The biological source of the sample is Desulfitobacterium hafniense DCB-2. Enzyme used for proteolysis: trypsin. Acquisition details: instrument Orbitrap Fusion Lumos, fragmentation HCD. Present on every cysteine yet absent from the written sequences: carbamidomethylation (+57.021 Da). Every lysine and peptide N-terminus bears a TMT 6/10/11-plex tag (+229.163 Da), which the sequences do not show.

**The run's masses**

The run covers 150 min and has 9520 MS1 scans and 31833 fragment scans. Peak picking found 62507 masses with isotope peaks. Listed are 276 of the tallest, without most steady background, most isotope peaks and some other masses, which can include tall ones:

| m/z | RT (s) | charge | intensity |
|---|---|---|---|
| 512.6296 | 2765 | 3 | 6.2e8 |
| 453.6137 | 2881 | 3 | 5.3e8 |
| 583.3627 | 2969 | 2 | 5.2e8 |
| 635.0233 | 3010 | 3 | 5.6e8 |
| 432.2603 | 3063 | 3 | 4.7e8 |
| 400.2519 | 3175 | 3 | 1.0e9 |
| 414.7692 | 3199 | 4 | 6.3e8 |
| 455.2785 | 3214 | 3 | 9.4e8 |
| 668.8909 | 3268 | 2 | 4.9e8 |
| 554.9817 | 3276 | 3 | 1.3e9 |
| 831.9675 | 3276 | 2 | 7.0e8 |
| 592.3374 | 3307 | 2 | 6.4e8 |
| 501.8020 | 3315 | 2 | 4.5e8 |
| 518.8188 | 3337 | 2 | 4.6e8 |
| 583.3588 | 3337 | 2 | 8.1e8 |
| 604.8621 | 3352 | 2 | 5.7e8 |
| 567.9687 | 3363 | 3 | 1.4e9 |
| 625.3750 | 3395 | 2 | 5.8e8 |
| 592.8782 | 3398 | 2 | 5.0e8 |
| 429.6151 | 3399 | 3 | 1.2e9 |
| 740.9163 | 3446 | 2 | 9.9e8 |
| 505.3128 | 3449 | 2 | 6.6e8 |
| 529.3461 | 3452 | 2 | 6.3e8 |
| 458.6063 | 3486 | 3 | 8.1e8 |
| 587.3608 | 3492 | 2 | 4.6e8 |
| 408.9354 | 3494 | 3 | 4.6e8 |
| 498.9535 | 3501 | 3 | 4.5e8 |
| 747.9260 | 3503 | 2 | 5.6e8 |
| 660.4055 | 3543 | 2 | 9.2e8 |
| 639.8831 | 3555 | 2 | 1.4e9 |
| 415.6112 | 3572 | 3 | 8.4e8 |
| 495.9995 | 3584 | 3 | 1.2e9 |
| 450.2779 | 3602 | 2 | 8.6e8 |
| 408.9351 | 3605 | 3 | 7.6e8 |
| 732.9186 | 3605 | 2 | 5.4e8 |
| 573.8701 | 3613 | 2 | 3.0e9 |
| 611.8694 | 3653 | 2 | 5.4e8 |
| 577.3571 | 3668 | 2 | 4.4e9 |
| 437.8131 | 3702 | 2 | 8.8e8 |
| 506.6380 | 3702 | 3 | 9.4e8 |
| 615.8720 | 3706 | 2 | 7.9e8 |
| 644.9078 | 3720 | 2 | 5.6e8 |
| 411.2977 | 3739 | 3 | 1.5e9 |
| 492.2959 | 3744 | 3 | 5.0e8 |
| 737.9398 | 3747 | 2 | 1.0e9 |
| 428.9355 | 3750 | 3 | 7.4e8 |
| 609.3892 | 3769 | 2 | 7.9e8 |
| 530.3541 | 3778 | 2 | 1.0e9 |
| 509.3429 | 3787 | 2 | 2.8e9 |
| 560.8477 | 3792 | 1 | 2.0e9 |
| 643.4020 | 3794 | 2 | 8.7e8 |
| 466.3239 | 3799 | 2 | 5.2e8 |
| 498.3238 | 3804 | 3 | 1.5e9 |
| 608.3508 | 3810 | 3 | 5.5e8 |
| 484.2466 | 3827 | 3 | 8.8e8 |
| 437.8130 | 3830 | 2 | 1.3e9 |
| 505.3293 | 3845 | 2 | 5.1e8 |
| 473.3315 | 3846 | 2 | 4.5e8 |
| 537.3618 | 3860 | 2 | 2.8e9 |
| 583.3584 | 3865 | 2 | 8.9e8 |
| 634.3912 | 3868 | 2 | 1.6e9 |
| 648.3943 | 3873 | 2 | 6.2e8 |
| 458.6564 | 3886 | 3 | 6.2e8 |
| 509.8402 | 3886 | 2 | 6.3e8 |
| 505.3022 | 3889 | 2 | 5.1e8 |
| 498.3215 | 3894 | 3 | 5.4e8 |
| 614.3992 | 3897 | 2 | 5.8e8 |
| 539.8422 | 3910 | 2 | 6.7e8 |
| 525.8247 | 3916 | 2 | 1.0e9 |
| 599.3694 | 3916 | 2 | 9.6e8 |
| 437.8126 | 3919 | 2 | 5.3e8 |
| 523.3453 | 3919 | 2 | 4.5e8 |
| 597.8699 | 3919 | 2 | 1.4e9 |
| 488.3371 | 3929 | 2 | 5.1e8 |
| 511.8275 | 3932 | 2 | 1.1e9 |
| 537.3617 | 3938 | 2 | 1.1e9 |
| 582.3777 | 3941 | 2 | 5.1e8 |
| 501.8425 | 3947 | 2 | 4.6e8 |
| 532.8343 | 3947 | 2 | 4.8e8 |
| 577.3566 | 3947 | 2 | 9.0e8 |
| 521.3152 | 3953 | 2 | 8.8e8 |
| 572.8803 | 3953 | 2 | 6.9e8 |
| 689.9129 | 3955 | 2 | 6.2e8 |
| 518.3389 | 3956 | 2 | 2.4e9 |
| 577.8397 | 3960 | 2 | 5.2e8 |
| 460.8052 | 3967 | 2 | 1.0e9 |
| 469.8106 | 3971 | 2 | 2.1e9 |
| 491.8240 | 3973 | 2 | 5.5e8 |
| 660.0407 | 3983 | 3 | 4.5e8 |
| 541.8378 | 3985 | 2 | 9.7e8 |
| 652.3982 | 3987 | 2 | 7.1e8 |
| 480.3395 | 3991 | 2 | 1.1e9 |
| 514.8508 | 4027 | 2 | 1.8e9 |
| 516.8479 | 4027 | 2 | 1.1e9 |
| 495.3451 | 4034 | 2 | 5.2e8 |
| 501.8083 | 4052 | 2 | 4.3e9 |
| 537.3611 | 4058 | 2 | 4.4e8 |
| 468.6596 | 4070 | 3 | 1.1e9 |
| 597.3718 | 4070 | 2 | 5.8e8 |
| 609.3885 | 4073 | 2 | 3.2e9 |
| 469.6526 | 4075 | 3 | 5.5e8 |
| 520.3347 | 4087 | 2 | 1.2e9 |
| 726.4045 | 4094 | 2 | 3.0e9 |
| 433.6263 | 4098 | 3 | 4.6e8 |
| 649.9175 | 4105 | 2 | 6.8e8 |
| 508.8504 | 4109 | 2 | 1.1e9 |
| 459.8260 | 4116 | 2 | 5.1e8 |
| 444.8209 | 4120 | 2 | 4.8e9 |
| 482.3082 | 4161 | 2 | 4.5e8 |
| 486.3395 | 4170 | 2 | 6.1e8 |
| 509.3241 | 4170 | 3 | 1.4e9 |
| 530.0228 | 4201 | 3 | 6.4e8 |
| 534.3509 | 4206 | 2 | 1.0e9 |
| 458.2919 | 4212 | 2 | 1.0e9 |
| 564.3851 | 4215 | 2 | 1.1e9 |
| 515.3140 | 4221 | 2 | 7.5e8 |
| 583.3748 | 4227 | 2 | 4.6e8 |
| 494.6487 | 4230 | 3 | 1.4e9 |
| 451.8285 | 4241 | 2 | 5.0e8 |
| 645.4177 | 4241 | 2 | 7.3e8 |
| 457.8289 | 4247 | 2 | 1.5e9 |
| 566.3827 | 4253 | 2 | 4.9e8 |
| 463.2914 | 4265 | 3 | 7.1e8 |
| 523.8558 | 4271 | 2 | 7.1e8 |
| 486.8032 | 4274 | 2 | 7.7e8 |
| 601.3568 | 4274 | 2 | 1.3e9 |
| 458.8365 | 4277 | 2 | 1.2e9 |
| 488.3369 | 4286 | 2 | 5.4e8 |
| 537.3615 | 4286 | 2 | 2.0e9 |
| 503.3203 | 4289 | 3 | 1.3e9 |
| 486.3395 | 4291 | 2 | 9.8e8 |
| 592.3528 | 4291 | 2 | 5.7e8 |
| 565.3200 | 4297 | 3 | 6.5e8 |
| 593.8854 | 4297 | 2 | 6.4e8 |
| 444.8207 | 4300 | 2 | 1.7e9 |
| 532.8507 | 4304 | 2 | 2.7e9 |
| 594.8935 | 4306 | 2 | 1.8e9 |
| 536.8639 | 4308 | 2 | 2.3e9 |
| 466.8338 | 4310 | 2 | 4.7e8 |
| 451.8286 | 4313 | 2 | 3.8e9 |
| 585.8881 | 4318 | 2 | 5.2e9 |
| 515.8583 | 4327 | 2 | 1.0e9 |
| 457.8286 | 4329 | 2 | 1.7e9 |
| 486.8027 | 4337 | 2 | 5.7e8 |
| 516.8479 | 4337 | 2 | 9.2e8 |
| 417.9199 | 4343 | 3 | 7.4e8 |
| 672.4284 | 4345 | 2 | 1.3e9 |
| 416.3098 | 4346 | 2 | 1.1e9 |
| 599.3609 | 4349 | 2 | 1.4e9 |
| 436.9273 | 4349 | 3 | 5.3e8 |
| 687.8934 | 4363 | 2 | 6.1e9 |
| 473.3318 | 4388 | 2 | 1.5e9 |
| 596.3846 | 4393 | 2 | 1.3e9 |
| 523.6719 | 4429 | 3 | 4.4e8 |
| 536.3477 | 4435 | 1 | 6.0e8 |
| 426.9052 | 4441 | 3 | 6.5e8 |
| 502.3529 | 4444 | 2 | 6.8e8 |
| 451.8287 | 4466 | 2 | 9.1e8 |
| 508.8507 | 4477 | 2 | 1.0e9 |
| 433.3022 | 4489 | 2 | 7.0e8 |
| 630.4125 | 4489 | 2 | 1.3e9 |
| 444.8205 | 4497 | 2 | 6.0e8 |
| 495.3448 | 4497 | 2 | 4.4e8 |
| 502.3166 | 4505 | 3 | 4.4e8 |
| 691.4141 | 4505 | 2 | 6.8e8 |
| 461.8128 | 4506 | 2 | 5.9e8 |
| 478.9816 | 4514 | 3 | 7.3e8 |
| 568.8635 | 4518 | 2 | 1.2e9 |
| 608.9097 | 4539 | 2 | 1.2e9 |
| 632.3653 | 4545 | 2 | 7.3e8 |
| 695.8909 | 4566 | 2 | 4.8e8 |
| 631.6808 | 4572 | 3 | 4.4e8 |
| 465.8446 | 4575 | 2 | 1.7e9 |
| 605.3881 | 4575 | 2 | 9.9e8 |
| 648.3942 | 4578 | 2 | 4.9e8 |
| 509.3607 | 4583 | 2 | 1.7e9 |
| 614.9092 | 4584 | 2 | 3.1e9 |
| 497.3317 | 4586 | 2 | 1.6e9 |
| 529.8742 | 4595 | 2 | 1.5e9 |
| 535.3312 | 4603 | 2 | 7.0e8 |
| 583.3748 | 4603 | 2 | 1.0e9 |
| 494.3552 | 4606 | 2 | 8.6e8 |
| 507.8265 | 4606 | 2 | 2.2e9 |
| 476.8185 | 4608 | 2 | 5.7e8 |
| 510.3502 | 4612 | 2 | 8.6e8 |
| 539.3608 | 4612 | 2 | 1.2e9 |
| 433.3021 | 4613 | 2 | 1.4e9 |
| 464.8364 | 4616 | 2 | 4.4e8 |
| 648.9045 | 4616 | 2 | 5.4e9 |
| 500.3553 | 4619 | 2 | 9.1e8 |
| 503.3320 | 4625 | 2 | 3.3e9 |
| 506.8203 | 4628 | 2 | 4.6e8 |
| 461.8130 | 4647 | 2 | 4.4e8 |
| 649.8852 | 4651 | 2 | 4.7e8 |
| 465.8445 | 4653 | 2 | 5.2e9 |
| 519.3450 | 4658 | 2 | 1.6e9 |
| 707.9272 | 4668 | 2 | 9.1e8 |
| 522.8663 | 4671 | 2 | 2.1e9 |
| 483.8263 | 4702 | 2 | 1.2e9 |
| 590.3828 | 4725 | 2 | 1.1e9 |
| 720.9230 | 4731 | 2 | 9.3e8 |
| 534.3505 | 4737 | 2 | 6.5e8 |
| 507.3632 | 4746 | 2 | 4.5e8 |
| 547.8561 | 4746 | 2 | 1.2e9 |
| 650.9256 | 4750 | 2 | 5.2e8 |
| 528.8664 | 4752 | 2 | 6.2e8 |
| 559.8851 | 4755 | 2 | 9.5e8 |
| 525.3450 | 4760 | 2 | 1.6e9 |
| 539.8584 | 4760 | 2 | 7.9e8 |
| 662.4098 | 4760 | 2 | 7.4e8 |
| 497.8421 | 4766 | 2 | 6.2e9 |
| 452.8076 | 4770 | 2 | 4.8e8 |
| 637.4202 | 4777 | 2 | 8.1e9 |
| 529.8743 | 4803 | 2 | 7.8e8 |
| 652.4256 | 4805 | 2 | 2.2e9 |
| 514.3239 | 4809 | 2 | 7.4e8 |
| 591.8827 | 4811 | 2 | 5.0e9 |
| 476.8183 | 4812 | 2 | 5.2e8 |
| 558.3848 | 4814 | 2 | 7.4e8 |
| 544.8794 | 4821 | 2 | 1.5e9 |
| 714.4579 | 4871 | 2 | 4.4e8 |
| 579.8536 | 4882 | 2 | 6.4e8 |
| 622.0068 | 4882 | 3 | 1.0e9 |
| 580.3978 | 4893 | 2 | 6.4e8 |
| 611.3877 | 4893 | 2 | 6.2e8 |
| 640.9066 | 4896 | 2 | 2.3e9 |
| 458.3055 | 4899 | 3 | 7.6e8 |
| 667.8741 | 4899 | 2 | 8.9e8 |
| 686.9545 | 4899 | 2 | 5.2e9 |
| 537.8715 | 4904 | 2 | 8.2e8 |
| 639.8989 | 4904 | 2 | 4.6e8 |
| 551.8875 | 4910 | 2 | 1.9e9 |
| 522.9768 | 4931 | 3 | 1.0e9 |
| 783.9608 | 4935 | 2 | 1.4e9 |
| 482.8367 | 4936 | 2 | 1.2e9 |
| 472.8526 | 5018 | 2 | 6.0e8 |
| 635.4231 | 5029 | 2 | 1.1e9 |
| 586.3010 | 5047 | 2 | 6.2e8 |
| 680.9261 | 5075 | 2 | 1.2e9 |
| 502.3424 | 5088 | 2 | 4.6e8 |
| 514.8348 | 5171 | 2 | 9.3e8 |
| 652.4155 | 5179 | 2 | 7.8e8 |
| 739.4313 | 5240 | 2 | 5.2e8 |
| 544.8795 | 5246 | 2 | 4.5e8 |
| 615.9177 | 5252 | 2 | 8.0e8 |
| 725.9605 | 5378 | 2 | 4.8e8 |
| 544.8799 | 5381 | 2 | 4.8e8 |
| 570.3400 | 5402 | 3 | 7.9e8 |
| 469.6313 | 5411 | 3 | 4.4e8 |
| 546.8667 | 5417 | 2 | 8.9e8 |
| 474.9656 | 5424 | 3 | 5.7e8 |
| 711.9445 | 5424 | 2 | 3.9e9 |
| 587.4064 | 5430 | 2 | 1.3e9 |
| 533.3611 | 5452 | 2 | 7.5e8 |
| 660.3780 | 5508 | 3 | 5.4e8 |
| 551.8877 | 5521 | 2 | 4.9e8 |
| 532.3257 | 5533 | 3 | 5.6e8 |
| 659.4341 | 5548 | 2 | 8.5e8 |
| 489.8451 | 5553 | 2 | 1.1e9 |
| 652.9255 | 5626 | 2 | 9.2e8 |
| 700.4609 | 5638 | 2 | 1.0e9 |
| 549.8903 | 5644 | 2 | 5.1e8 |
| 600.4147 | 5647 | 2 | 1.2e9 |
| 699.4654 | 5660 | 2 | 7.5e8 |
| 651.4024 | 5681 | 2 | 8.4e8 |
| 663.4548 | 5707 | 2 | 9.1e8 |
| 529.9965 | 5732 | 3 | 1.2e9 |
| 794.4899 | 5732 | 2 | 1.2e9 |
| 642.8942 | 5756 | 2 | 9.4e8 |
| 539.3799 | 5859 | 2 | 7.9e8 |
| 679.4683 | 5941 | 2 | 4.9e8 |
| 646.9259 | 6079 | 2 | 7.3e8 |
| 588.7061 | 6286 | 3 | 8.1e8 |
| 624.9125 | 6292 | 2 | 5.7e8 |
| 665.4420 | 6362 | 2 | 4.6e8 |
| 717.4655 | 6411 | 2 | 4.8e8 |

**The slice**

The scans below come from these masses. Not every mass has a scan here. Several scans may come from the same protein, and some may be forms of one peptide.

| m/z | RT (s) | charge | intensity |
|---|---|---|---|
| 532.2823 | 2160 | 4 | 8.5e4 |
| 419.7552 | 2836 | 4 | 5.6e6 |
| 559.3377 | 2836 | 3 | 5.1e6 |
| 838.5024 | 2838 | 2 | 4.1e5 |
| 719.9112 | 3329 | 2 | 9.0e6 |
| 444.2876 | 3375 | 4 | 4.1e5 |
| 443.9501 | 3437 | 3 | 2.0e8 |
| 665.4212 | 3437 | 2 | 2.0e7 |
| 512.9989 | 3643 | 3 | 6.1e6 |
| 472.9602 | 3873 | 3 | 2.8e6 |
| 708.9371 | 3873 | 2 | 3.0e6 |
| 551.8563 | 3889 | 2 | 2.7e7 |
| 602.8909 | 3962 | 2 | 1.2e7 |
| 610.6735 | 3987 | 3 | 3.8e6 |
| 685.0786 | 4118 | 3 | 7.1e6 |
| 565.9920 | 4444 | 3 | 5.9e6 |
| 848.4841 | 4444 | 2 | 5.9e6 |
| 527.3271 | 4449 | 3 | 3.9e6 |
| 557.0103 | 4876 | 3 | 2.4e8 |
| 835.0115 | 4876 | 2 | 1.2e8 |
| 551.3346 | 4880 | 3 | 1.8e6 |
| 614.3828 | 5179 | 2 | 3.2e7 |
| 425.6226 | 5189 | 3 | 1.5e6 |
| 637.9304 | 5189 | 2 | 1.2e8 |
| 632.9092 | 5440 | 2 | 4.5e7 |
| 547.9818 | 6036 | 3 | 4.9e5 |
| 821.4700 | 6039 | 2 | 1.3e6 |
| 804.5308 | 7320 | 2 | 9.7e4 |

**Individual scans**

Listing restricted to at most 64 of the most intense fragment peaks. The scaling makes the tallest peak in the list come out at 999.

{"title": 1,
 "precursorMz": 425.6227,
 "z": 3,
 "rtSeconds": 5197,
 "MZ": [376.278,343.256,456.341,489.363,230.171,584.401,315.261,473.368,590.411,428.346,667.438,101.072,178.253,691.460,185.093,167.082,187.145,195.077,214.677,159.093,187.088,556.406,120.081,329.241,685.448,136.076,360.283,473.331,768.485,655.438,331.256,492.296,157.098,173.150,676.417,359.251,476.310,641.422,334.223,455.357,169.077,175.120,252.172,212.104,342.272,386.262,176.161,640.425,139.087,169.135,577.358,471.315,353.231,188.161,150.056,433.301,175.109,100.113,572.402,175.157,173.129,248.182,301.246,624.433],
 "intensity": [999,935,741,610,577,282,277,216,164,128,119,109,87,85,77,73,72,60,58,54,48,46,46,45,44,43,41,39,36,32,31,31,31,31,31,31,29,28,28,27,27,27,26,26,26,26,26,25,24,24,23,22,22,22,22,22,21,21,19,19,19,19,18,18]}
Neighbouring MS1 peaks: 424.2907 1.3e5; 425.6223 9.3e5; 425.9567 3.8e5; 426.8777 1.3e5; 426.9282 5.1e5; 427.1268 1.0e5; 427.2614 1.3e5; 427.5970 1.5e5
Putative peptide: LIQTTLK
Confidence: very high
From: 3-oxoacyl-[acyl-carrier-protein] reductase (Dhaf_3817, B8FRS3)
Fragment ions:
Q immonium	101.072
whole tag	230.171
a1	315.261
b1	343.256
y1-17	359.251
y1	376.278
a2	428.346
b2	456.341
y2	489.363
a3	556.406
y3-18	572.402
b3	584.401
y3	590.411
b4-18	667.438
b4	685.448
y4	691.460
b5-18	768.485

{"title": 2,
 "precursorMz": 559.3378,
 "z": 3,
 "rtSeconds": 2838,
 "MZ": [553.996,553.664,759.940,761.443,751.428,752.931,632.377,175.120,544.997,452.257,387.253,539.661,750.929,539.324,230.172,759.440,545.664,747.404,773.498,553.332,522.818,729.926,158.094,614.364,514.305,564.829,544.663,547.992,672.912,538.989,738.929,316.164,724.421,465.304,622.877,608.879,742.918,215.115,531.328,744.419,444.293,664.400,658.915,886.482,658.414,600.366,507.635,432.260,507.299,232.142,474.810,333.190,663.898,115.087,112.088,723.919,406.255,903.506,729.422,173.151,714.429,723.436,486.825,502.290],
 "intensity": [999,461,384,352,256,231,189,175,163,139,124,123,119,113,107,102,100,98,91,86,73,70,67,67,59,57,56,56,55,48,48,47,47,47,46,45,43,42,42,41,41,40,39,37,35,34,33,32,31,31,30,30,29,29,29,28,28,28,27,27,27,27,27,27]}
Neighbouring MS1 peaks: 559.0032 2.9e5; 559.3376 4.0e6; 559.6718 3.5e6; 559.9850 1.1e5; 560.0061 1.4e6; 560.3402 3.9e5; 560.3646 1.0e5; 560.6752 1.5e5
Putative peptide: AKDRDTVVTGR
Confidence: very high
From: Probable nitronate monooxygenase (Dhaf_3819, B8FRS5)
Fragment ions:
R-17 immonium	112.088
y1-17	158.094
y1	175.120
y2-17	215.115
whole tag	230.172
y2	232.142
y3-17	316.164
y3	333.190
b3^2+	387.253
y4	432.260
y8^2+	452.257
b4^2+	465.304
y5-17	514.305
b5^2+	522.818
y5	531.328
parent-18^3+	553.332
parent-17^3+	553.664
b6-17^2+	564.829
y6-18	614.364
b7^2+	622.877
y6	632.377
b8-17^2+	663.898
b8-17^2+ iso1	664.400
y7	747.404
b3	773.498
y8-17	886.482
y8	903.506

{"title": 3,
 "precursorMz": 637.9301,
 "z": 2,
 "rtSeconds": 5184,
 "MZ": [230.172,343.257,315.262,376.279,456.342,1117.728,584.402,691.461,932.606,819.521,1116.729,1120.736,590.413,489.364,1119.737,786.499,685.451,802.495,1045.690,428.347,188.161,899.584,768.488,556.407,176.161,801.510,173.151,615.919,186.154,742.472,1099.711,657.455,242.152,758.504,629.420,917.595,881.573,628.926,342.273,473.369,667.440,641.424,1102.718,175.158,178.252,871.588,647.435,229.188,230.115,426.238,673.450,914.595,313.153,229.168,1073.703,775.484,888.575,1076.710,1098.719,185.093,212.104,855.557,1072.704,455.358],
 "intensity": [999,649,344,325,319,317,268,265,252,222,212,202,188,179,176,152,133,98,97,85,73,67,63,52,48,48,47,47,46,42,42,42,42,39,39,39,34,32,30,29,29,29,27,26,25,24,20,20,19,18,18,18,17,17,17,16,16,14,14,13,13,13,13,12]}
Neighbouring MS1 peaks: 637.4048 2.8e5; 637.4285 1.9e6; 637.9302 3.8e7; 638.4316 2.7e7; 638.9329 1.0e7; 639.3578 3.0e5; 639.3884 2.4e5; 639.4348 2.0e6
The same neutral mass as scan 1, at another charge and at about the same time. Recurring here: that scan's b1, b2, b3, b4, y1, y2, y3 and y4.
Putative peptide: LIQTTLK
Confidence: very high
From: 3-oxoacyl-[acyl-carrier-protein] reductase (Dhaf_3817, B8FRS3)
Fragment ions:
internal QT-18	212.104
internal QT	230.115
whole tag	230.172
internal IQ	242.152
a1	315.262
b1	343.257
y1	376.279
a2	428.347
b2	456.342
y2	489.364
a3	556.407
b3	584.402
y3	590.413
parent-18^2+	628.926
parent-17^2+	629.420
a4	657.455
b4-18	667.440
y4-18	673.450
b4	685.451
y4	691.461
a5	758.504
b5-18	768.488
b5	786.499
y5-18	801.510
y5-17	802.495
y5	819.521
a6	871.588
b6-18	881.573
b6	899.584
y6-18	914.595
y6	932.606

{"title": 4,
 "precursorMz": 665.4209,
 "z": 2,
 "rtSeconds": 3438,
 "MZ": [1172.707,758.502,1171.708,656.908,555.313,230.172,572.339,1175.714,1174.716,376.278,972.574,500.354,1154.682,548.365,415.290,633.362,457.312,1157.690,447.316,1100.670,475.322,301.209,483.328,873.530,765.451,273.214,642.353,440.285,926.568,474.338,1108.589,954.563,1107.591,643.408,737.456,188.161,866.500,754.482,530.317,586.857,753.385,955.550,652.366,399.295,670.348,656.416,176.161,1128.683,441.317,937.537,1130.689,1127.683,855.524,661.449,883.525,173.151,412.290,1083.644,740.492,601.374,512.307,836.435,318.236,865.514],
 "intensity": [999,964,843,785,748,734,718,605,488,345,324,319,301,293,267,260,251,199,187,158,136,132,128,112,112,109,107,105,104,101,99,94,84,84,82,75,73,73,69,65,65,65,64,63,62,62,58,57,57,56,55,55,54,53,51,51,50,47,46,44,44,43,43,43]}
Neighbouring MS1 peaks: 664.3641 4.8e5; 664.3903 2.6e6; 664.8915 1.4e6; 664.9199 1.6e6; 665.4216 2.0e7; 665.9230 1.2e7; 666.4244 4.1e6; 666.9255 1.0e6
Putative peptide: ARDPITAK
Confidence: very high
From: Ribose-phosphate pyrophosphokinase (prs, B8FY56)
Fragment ions:
whole tag	230.172
a1	273.214
b1	301.209
y1	376.278
b2-17	440.285
y2	447.316
b2	457.312
y3	548.365
b3-17	555.313
b3	572.339
b4-17	652.366
parent-18^2+	656.416
parent-17^2+	656.908
y4	661.449
y5-18	740.492
y5	758.502
b5-17	765.451
y6-18	855.524
b6-18	865.514
b6-17	866.500
y6	873.530
b6	883.525
a7	926.568
b7-17	937.537
b7	954.563

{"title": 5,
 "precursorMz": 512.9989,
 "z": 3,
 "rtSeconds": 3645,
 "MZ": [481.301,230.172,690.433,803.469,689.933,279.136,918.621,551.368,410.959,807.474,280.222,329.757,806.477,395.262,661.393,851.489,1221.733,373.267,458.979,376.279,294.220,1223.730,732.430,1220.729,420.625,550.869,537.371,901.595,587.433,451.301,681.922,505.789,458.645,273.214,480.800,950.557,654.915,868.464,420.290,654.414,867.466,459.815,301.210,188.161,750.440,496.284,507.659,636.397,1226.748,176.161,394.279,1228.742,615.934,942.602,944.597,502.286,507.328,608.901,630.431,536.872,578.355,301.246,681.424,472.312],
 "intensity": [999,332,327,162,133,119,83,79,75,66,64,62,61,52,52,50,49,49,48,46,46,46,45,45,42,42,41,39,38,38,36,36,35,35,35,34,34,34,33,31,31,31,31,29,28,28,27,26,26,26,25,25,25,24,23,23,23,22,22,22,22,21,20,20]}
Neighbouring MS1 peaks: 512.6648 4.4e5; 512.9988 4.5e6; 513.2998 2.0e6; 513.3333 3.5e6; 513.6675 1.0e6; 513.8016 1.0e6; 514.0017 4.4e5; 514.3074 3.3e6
Putative peptide: KVTNKPY
Confidence: moderate
From: Probable nitronate monooxygenase (Dhaf_3819, B8FRS5), if the peptide is right
Fragment ions:
whole tag	230.172
y2	279.136
b1^2+	294.220
b3^2+	394.279
b4^2+	451.301
parent-17^3+	507.328
parent-17^3+ iso1	507.659
b1	587.433
y3	636.397
y4-18	732.430
y4	750.440
y5	851.489
b4	901.595
y6	950.557

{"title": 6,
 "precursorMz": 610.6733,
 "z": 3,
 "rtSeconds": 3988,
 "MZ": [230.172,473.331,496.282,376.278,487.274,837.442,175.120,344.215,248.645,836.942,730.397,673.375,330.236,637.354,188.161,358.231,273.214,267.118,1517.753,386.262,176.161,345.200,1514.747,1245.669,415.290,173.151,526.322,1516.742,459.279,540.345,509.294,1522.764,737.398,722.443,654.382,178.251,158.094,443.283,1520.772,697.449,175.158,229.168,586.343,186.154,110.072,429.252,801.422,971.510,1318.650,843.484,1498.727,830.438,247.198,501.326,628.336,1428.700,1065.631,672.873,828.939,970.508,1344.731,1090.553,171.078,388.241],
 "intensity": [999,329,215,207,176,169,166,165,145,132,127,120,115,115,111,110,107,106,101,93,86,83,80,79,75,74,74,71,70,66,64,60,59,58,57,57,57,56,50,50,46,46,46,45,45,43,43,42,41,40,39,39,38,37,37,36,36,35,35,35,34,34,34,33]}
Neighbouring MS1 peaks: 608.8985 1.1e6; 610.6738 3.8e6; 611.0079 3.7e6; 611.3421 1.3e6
Putative peptide: no peptide assigned

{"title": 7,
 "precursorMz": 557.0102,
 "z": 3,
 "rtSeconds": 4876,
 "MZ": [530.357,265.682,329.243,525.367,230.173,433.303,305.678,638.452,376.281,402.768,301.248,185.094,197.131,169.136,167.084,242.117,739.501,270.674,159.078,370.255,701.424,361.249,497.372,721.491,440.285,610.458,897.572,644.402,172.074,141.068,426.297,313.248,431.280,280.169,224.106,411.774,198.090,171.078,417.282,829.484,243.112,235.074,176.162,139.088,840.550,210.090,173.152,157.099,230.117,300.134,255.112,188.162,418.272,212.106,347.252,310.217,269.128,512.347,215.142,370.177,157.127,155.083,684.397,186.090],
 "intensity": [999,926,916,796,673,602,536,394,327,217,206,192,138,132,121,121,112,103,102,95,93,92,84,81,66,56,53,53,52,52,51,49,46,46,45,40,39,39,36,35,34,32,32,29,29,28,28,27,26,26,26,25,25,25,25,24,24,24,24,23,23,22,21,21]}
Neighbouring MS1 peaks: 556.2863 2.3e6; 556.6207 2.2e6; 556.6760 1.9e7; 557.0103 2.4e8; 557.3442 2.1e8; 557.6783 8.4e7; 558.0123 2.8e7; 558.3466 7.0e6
Putative peptide: VPVITTGAGNPGK
Confidence: very high
From: Probable nitronate monooxygenase (Dhaf_3819, B8FRS5)
Fragment ions:
internal TG-18	141.068
internal PG	155.083
internal TG	159.078
internal PV-28	169.136
internal GN	172.074
internal GAG	186.090
internal PV	197.131
internal NP	212.106
internal IT	215.142
internal TGA	230.117
whole tag	230.173
internal AGN	243.112
y3^2+	265.682
internal GNP	269.128
internal GAGN	300.134
a1	301.248
internal PVI	310.217
b1	329.243
y1	376.281
b2	426.297
y2	433.303
a3	497.372
y3-18	512.347
b3	525.367
y3	530.357
a4	610.458
b4	638.452
y4	644.402
y5-17	684.397
y5	701.424
b5-18	721.491
b5	739.501
y7	829.484
b6	840.550
b7	897.572

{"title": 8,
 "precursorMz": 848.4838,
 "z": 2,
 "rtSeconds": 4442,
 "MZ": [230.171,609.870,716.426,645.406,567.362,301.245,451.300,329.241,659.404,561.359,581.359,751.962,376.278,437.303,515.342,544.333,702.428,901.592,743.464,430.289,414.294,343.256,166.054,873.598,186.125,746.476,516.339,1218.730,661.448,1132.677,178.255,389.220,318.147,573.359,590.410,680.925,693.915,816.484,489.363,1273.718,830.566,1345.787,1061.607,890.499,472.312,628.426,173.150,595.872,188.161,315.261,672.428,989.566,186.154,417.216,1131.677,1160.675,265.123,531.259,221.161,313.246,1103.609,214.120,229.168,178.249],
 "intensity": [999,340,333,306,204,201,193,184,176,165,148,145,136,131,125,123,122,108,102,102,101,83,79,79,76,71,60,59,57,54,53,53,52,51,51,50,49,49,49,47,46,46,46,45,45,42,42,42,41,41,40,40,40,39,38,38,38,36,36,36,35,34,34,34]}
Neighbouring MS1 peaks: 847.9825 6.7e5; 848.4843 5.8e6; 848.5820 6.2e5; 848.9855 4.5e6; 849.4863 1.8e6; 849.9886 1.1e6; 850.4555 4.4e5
Putative peptide: VTNKPYGVNVM(ox)
Confidence: very high
From: Probable nitronate monooxygenase (Dhaf_3819, B8FRS5)
Fragment ions:
y1	166.054
whole tag	230.171
y2	265.123
a1	301.245
internal PYG	318.147
b1	329.241
internal PYGV	417.216
b2	430.289
a3	516.339
internal PYGVN	531.259
b3	544.333
internal TNK	573.359
b6^2+	581.359
b7^2+	609.870
b8^2+	659.404
b9^2+	716.426
parent-64^2+	816.484
a4	873.598
b4	901.592
b7	1218.730

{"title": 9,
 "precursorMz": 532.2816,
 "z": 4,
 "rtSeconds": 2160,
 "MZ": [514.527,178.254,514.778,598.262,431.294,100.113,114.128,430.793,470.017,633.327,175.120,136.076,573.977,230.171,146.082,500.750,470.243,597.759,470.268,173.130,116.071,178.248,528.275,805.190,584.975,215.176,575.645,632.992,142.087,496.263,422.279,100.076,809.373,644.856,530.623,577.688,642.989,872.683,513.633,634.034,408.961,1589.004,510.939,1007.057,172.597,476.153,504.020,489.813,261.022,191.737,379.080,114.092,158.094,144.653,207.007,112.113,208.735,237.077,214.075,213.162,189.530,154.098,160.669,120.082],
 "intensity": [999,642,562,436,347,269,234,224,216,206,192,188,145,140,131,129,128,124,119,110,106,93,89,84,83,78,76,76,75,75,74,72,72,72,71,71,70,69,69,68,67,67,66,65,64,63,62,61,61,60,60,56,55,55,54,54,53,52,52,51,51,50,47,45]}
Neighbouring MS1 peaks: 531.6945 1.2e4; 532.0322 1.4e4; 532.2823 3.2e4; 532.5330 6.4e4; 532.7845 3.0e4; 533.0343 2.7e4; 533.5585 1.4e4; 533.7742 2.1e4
Putative peptide: unassigned

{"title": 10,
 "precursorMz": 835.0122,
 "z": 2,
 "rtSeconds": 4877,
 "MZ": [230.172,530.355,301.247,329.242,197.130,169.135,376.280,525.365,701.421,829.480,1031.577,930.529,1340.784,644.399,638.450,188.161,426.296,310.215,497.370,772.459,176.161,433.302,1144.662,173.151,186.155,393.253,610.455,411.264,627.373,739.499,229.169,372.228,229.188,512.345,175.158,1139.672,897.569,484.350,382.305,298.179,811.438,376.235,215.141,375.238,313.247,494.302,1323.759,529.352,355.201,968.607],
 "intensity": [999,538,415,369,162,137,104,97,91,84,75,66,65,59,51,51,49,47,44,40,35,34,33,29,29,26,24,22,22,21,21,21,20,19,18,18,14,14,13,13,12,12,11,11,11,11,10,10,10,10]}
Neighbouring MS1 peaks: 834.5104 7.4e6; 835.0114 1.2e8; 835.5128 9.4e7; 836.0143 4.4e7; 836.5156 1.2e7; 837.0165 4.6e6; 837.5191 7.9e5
The same neutral mass as scan 7, in a different charge state and at about the same time. Shared peaks include that scan's b5, b7, y1, y2, y3, y4, y5 and y7.
Putative peptide: VPVITTGAGNPGK
Confidence: very high
From: Probable nitronate monooxygenase (Dhaf_3819, B8FRS5)
Fragment ions:
internal PV-28	169.135
internal PV	197.130
internal IT	215.141
whole tag	230.172
a1	301.247
internal PVI	310.215
b1	329.242
y1	376.280
internal PVIT	411.264
b2	426.296
y2	433.302
a3	497.370
y3-18	512.345
b3	525.365
y3	530.355
a4	610.455
y4-17	627.373
b4	638.450
y4	644.399
y5	701.421
b5	739.499
y6	772.459
y7	829.480
b7	897.569
y8	930.529
b8	968.607
y9	1031.577
b10	1139.672
y10	1144.662
y12-17	1323.759
y12	1340.784

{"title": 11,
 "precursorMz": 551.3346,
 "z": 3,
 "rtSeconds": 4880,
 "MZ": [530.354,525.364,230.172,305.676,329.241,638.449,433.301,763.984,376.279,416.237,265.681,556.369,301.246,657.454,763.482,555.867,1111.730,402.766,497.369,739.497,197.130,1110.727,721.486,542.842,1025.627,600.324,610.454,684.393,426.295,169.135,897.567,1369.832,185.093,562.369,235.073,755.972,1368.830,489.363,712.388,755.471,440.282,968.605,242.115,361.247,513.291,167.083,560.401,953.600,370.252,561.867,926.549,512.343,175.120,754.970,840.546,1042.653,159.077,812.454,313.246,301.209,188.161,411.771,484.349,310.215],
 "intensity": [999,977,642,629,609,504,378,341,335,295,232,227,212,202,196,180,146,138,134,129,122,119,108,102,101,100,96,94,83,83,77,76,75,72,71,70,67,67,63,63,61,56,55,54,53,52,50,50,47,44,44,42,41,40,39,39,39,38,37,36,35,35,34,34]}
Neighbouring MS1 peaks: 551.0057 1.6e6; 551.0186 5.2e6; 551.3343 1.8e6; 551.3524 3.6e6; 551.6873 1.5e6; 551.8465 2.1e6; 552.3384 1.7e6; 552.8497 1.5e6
Compared with scan 7, this peptide measures about 17.03 Da lighter. The peaks in common include that scan's b4, b5, b6, b7, y1, y2, y3 and y3^2+. Moved by the same mass: that scan's y5 to 684.393, y7 to 812.454.
Putative peptide: VPVITTGAGN(-nh3)PGK
Confidence: high
From: Probable nitronate monooxygenase (Dhaf_3819, B8FRS5)
Fragment ions:
internal TG	159.077
internal PV-28	169.135
internal PV	197.130
whole tag	230.172
y3^2+	265.681
a1	301.246
y4-17^2+	305.676
internal PVI	310.215
b1	329.241
y1	376.279
b2	426.295
y2	433.301
a3	497.369
y3-18	512.343
b3	525.364
y3	530.354
a4	610.454
b4	638.449
y5	684.393
b5-18	721.486
b5	739.497
y7	812.454
b6	840.546
b7	897.567
b8	968.605
b9	1025.627

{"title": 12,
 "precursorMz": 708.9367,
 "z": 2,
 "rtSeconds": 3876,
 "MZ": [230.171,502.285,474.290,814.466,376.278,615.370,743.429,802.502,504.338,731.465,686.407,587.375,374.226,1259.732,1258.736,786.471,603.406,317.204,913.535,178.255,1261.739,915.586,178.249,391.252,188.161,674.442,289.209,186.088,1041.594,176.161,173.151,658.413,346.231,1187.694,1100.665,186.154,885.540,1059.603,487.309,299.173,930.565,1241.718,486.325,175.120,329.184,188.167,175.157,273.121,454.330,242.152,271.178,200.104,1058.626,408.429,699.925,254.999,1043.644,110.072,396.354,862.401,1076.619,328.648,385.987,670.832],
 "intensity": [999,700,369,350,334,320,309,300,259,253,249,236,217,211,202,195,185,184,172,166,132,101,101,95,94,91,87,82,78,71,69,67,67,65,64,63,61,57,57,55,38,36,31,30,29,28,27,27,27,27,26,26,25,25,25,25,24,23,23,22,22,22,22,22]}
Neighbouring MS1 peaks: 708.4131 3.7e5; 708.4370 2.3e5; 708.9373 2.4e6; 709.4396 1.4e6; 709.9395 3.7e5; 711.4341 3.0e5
Putative peptide: SGQIAGAVQK
Confidence: very high
From: Probable nitronate monooxygenase (Dhaf_3819, B8FRS5)
Fragment ions:
internal GQ	186.088
internal AGA	200.104
whole tag	230.171
internal QI	242.152
a1	289.209
internal GQI	299.173
b1	317.204
a2	346.231
b2	374.226
y1	376.278
a3	474.290
y2-18	486.325
y2-17	487.309
b3	502.285
y2	504.338
a4	587.375
y3	603.406
b4	615.370
a5	658.413
y4	674.442
b5	686.407
parent-18^2+	699.925
y5	731.465
b6	743.429
a7	786.471
y6	802.502
b7	814.466
a8	885.540
b8	913.535
y7	915.586
b9	1041.594
y8	1043.644
y9	1100.665

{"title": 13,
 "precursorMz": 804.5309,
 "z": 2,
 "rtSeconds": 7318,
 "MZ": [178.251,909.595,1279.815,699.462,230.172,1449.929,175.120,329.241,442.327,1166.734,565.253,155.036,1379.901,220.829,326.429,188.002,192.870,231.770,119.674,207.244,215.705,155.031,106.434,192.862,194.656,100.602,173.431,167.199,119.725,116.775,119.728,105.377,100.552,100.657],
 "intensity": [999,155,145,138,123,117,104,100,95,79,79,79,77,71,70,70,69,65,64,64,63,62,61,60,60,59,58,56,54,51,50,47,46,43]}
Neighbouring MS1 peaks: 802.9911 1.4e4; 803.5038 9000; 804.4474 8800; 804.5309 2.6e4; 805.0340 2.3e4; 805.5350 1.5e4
Putative peptide: VLSVAPLLGAAIVR
Confidence: moderate
From: Ribose-phosphate pyrophosphokinase (prs, B8FY56), if the peptide is right
Fragment ions:
y1	175.120
whole tag	230.172
b1	329.241
b2	442.327
b5	699.462
b7	909.595
y12	1166.734
y13	1279.815

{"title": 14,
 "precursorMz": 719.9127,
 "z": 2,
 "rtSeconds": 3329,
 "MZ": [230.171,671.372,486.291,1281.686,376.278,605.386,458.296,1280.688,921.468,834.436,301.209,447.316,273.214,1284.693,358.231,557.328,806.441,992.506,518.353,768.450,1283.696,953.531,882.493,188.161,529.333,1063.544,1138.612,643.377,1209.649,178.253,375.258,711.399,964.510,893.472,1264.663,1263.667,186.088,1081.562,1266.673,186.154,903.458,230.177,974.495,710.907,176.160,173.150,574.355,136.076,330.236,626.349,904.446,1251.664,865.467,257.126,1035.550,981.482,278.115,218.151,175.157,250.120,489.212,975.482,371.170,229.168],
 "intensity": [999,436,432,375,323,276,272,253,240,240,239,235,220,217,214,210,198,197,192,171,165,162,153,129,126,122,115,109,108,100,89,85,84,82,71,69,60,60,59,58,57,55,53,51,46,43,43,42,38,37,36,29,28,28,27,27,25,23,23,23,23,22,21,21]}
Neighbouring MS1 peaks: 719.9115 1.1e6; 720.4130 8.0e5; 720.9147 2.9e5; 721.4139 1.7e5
Putative peptide: AGQANYSAAK
Confidence: very high
From: 3-oxoacyl-[acyl-carrier-protein] reductase (Dhaf_3817, B8FRS3)
Fragment ions:
Y immonium	136.076
internal GQ	186.088
whole tag	230.171
internal NY-28	250.120
internal GQA	257.126
a1	273.214
internal NY	278.115
b1	301.209
a2	330.236
b2	358.231
internal GQAN	371.170
y1	376.278
y2	447.316
a3	458.296
b3	486.291
y3	518.353
a4	529.333
b4	557.328
y4	605.386
a5	643.377
b5	671.372
parent-18^2+	710.907
parent-17^2+	711.399
y5	768.450
a6	806.441
b6	834.436
y6-17	865.467
y6	882.493
a7	893.472
b7-18	903.458
b7-17	904.446
b7	921.468
y7	953.531
a8	964.510
b8-18	974.495
b8-17	975.482
b8	992.506
a9	1035.550
b9	1063.544
y9	1138.612

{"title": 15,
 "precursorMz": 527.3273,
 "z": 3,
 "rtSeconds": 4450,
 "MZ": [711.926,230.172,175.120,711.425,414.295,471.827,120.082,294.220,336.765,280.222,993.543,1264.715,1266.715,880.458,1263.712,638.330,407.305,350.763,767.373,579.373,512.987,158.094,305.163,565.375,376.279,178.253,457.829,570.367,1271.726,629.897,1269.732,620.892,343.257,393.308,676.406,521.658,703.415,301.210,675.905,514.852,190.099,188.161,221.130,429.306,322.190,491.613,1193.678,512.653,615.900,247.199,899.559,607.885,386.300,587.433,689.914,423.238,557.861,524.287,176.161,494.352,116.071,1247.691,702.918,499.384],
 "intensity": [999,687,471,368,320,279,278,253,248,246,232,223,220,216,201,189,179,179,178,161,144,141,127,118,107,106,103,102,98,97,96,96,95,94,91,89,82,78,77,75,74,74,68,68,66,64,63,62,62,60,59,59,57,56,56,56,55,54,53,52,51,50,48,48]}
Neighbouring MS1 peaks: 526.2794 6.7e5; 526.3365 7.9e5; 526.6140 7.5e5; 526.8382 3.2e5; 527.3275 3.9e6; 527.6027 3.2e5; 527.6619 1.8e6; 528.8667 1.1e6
Putative peptide: KILENTTFR
Confidence: very high
From: ABC transporter related (Dhaf_3134, B8G096)
Fragment ions:
F immonium	120.082
y1-17	158.094
y1	175.120
whole tag	230.172
b1^2+	294.220
y2-17	305.163
y2	322.190
b2^2+	350.763
b3^2+	407.305
y3	423.238
b4^2+	471.827
y4	524.287
b6-18^2+	570.367
b6^2+	579.373
b1	587.433
b7-18^2+	620.892
b7^2+	629.897
y5	638.330
y6	767.373
y7	880.458
y8	993.543

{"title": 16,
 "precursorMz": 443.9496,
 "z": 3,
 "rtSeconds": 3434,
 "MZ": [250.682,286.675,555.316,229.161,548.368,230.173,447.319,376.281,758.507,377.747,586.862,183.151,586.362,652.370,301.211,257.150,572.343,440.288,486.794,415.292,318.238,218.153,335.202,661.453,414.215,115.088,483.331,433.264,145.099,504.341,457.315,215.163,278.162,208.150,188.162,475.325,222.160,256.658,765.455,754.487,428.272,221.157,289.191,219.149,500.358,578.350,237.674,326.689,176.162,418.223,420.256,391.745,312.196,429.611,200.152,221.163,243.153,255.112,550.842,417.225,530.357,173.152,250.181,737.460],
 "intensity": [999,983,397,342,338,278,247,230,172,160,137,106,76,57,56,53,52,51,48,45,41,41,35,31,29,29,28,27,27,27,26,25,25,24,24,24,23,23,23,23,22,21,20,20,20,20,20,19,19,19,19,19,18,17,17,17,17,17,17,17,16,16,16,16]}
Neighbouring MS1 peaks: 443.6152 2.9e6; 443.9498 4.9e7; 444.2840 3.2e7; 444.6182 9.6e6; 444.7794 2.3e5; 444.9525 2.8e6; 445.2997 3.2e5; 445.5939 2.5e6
Same neutral mass as scan 4, at another charge and at about the same time. Recurring here: that scan's b1, b2, b3, y1, y2, y3, y4 and y5.
Putative peptide: ARDPITAK
Confidence: very high
From: Ribose-phosphate pyrophosphokinase (prs, B8FY56)
Fragment ions:
b2^2+	229.161
whole tag	230.173
b3-17^2+	278.162
b3^2+	286.675
b1	301.211
internal PIT	312.196
b4-17^2+	326.689
b4^2+	335.202
y1	376.281
b5^2+	391.745
b6-18^2+	433.264
b2-17	440.288
y2	447.319
b2	457.315
y3-18	530.357
y3	548.368
b3-17	555.316
b3	572.343
b4-17	652.370
y4	661.453
y5	758.507
b5-17	765.455

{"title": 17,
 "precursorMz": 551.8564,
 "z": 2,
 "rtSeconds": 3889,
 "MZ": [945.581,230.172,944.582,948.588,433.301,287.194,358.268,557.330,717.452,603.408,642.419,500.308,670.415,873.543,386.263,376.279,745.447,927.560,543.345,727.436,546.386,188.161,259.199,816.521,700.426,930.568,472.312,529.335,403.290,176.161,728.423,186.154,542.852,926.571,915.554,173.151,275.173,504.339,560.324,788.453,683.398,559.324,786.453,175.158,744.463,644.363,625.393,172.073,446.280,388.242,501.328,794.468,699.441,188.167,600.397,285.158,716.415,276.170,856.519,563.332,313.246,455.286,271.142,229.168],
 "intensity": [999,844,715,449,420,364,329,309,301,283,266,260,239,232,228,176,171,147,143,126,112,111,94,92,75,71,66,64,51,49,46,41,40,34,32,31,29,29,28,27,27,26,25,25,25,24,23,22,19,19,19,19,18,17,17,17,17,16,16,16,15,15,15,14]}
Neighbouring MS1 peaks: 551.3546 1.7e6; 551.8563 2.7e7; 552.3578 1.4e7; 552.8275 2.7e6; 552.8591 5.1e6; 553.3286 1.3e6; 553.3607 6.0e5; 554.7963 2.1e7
Putative peptide: GVNGLGK
Confidence: very high
From: ABC transporter related (Dhaf_3134, B8G096)
Fragment ions:
internal NG	172.073
whole tag	230.172
a1	259.199
internal VNG	271.142
internal NGL	285.158
b1	287.194
a2	358.268
y1	376.279
b2	386.263
y2	433.301
a3	472.312
b3	500.308
a4	529.335
parent-18^2+	542.852
parent-17^2+	543.345
y3	546.386
b4	557.330
y4	603.408
a5	642.419
b5	670.415
a6	699.441
y5-17	700.426
y5	717.452
b6	727.436
y6	816.521

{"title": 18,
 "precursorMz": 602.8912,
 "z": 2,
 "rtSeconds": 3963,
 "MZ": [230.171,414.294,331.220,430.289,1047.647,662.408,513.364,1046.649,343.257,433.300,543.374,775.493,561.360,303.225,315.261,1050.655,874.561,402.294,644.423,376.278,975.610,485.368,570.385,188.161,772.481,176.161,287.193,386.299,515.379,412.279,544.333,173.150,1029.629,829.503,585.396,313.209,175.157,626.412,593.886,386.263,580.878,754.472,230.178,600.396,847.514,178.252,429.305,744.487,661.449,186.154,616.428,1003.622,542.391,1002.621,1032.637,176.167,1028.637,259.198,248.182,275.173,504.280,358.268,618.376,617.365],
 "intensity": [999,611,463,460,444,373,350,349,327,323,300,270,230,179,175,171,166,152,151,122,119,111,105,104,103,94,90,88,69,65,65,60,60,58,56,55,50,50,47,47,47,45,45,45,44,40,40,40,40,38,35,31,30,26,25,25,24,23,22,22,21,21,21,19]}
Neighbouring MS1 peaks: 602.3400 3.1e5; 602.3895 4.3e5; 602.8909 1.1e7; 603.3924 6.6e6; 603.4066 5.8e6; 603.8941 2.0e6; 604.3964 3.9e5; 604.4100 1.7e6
Putative peptide: TVLTQGK
Confidence: very high
From: ABC transporter related (Dhaf_3134, B8G096)
Fragment ions:
whole tag	230.171
a1	303.225
b1	331.220
y1-18	358.268
y1	376.278
a2	402.294
b2-18	412.279
b2	430.289
y2	433.300
a3	515.379
b3	543.374
y3-17	544.333
y3	561.360
parent-18^2+	593.886
a4	616.428
b4-18	626.412
b4	644.423
y4	662.408
a5	744.487
b5-18	754.472
b5	772.481
y5	775.493
b6	829.503
y6	874.561

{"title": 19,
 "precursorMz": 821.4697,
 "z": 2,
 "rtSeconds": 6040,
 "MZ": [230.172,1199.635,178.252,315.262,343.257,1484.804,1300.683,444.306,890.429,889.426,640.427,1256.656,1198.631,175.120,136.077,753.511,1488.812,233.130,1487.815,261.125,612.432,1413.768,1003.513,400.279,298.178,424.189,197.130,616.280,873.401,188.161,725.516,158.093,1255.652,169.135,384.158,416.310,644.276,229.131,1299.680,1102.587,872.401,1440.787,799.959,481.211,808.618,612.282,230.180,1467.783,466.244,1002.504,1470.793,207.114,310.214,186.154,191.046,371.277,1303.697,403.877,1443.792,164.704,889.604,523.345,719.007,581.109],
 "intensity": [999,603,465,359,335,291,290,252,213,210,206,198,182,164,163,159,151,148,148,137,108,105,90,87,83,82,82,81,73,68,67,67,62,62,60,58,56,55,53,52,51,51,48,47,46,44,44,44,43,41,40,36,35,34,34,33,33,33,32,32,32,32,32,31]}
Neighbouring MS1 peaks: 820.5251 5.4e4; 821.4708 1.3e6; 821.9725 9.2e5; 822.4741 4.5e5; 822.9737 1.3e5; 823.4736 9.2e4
Putative peptide: ITPVIPYYGYAR
Confidence: very high
From: Ribose-phosphate pyrophosphokinase (prs, B8FY56)
Fragment ions:
Y immonium	136.077
y1-17	158.093
y1	175.120
y2-17	229.131
whole tag	230.172
internal TPV	298.178
internal PVI	310.214
a1	315.262
b1	343.257
internal YYG	384.158
a2	416.310
internal PYY	424.189
b2	444.306
y4	466.244
internal PYYG	481.211
b3-18	523.345
y5-17	612.282
a4	612.432
b4	640.427
internal PYYGY	644.276
a5	725.516
b5	753.511
y7-17	872.401
y7	889.426
y7 iso1	890.429
y8	1002.504
y10	1198.631
y11	1299.680

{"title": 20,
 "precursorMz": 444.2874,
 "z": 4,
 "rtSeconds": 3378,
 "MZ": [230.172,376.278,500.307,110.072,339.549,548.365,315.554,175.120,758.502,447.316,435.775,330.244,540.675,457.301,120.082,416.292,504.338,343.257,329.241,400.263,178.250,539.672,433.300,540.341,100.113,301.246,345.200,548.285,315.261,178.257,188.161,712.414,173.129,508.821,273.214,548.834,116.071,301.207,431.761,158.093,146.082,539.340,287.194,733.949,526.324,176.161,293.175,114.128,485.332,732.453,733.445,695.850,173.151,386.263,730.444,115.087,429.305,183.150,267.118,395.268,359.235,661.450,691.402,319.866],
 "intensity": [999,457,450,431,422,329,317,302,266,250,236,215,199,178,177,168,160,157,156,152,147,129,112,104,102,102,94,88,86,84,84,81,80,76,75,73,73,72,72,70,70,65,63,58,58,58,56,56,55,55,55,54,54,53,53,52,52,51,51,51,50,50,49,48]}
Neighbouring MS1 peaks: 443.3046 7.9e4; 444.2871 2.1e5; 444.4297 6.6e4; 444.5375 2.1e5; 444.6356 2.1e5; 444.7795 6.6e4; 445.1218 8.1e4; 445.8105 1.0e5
Compared with scan 4, this peptide measures about 444.29 Da heavier. The peaks in common include that scan's y1, y2, y3, y4 and y5.
Putative peptide: SKARDPITAK
Confidence: high
From: Ribose-phosphate pyrophosphokinase (prs, B8FY56)
Fragment ions:
whole tag	230.172
b4^3+	301.207
b5^3+	339.549
y1	376.278
y2-18	429.305
y2	447.316
b5-17^2+	500.307
b5^2+	508.821
y3	548.365
b6-17^2+	548.834
y4	661.450
y5	758.502

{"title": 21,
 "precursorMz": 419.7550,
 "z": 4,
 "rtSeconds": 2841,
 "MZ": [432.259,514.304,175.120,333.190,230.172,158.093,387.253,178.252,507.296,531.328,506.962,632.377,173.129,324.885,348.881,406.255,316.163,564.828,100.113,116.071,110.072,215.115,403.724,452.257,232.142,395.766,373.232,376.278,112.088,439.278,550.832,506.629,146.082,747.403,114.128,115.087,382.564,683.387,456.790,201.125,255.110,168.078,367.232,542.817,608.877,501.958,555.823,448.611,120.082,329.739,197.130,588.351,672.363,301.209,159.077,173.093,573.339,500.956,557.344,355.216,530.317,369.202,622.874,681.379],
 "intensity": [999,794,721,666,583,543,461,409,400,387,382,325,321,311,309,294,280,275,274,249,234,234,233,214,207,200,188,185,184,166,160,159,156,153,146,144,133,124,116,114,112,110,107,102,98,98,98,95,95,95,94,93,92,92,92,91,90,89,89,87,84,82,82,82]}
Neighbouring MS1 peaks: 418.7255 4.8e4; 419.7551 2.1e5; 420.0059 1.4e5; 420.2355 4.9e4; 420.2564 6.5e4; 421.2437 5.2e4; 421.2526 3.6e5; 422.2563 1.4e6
The same neutral mass as scan 2, in a different charge state and at about the same time. The peaks in common include that scan's y1, y2, y3, y4, y5, y6, y7 and y8^2+.
Putative peptide: AKDRDTVVTGR
Confidence: very high
From: Probable nitronate monooxygenase (Dhaf_3819, B8FRS5)
Fragment ions:
R-17 immonium	112.088
y1-17	158.093
internal TG	159.077
internal TV-28	173.129
y1	175.120
internal TV	201.125
y2-17	215.115
whole tag	230.172
y2	232.142
b1	301.209
y3-17	316.163
b2^2+	329.739
y3	333.190
b5^3+	348.881
b6^3+	382.564
b3^2+	387.253
y4	432.259
b8^3+	448.611
y8^2+	452.257
b4-17^2+	456.790
y5-17	514.304
y5	531.328
b6-17^2+	564.828
b6^2+	573.339
b7^2+	622.874
y6	632.377
y7	747.403

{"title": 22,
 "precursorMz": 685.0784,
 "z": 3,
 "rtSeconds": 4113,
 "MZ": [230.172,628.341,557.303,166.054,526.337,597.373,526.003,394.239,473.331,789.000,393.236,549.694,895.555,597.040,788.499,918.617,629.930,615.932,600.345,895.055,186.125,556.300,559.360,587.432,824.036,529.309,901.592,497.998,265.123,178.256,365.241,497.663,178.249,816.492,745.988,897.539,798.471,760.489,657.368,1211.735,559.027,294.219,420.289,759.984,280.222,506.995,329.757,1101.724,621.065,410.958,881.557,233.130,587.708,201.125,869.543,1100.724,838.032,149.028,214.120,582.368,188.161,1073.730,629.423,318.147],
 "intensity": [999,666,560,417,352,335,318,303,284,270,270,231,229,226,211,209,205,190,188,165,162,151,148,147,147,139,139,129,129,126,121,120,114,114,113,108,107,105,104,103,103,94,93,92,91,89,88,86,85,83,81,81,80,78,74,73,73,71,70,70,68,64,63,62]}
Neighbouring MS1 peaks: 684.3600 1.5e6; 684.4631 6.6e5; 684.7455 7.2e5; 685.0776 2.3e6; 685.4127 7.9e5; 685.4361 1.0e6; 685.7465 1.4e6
Against scan 8, the neutral mass is about 357.26 Da heavier. Recurring here: scan 8's y1 and y2. Moved by the same mass, divided by the ion's charge: that scan's b3 to 901.592 (b4 here), b6^2+ to 759.984 (b7^2+ here), b7^2+ to 788.499 (b8^2+ here), b8^2+ to 838.032 (b9^2+ here), b9^2+ to 895.055 (b10^2+ here).
Putative peptide: KVTNKPYGVNVM(ox)
Confidence: very high
From: Probable nitronate monooxygenase (Dhaf_3819, B8FRS5)
Fragment ions:
y1	166.054
y2-64	201.125
whole tag	230.172
y2	265.123
b1^2+	294.219
b1	587.432
b5^2+	629.930
b7^2+	759.984
b7^2+ iso1	760.489
b8^2+	788.499
b8^2+ iso1	789.000
b9^2+	838.032
b10^2+	895.055
b10^2+ iso1	895.555
b4	901.592

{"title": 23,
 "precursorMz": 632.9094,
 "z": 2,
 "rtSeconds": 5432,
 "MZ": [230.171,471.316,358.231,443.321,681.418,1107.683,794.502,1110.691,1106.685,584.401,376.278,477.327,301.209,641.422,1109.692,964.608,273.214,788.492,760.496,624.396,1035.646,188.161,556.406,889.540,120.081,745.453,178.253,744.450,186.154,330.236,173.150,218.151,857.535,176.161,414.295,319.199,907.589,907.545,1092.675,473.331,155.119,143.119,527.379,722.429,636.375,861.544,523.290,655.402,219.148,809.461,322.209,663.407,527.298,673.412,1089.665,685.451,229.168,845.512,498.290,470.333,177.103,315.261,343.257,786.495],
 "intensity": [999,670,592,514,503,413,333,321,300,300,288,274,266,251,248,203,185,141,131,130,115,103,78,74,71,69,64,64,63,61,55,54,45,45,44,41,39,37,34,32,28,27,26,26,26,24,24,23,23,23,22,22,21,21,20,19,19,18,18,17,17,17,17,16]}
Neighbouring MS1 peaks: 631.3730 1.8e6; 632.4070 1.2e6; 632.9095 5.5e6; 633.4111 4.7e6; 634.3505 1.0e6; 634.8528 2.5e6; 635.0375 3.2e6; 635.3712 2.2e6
Putative peptide: AGIIGFTK
Confidence: very high
From: 3-oxoacyl-[acyl-carrier-protein] reductase (Dhaf_3817, B8FRS3)
Fragment ions:
F immonium	120.081
whole tag	230.171
a1	273.214
b1	301.209
a2	330.236
b2	358.231
y1	376.278
a3	443.321
b3	471.316
y2	477.327
a4	556.406
b4	584.401
y3	624.396
b5	641.422
y4-18	663.407
y4	681.418
a6	760.496
b6	788.492
y5	794.502
a7	861.544
b7	889.540
y6	907.589
y7	964.608

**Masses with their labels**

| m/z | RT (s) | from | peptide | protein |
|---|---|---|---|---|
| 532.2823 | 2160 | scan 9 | unassigned | - |
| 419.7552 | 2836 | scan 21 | AKDRDTVVTGR | Probable nitronate monooxygenase (B8FRS5) |
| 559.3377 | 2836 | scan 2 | AKDRDTVVTGR | Probable nitronate monooxygenase (B8FRS5) |
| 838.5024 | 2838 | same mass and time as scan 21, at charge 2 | AKDRDTVVTGR | Probable nitronate monooxygenase (B8FRS5) |
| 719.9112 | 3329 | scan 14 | AGQANYSAAK | 3-oxoacyl-[acyl-carrier-protein] reductase (B8FRS3) |
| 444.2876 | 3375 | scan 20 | SKARDPITAK | prs |
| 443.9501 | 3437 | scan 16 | ARDPITAK | prs |
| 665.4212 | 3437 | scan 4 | ARDPITAK | prs |
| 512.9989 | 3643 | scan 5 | KVTNKPY (uncertain) | Probable nitronate monooxygenase (B8FRS5), if the peptide is right |
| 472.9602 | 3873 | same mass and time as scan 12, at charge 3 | SGQIAGAVQK | Probable nitronate monooxygenase (B8FRS5) |
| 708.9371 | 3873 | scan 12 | SGQIAGAVQK | Probable nitronate monooxygenase (B8FRS5) |
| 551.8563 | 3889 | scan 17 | GVNGLGK | ABC transporter related (B8G096) |
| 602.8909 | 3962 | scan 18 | TVLTQGK | ABC transporter related (B8G096) |
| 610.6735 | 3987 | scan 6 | unassigned | - |
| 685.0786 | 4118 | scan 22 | KVTNKPYGVNVM(ox) | Probable nitronate monooxygenase (B8FRS5) |
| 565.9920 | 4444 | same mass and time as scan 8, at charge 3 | VTNKPYGVNVM(ox) | Probable nitronate monooxygenase (B8FRS5) |
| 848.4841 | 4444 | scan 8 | VTNKPYGVNVM(ox) | Probable nitronate monooxygenase (B8FRS5) |
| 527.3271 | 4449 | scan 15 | KILENTTFR | ABC transporter related (B8G096) |
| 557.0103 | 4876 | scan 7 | VPVITTGAGNPGK | Probable nitronate monooxygenase (B8FRS5) |
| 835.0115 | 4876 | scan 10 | VPVITTGAGNPGK | Probable nitronate monooxygenase (B8FRS5) |
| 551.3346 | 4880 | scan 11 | VPVITTGAGN(-nh3)PGK | Probable nitronate monooxygenase (B8FRS5) |
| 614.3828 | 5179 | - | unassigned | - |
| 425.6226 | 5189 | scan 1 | LIQTTLK | 3-oxoacyl-[acyl-carrier-protein] reductase (B8FRS3) |
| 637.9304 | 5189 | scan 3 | LIQTTLK | 3-oxoacyl-[acyl-carrier-protein] reductase (B8FRS3) |
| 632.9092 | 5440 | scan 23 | AGIIGFTK | 3-oxoacyl-[acyl-carrier-protein] reductase (B8FRS3) |
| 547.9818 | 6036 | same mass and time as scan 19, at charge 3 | ITPVIPYYGYAR | prs |
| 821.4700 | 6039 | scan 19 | ITPVIPYYGYAR | prs |
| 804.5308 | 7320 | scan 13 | VLSVAPLLGAAIVR (uncertain) | prs, if the peptide is right |

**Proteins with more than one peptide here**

- Scans 1, 3, 14 and 23: 3 peptides of 3-oxoacyl-[acyl-carrier-protein] reductase (Dhaf_3817, B8FRS3). These scans cover residues 73-79 and 150-167 of its 247 residues.
- Scans 2, 7, 8, 10, 11, 12, 21 and 22: 5 peptides of Probable nitronate monooxygenase (Dhaf_3819, B8FRS5). These scans cover residues 61-72, 90-102, 214-224 and 278-287 of its 315 residues. Scan 5 may belong here too.
- Scans 4, 16, 19 and 20: 3 peptides of Ribose-phosphate pyrophosphokinase (prs, B8FY56). These scans cover residues 87-98 and 103-112 of its 313 residues. Scan 13 may belong here too.
- Scans 15, 17 and 18: 3 peptides of ABC transporter related (Dhaf_3134, B8G096). These scans cover residues 17-25, 75-81 and 357-363 of its 518 residues.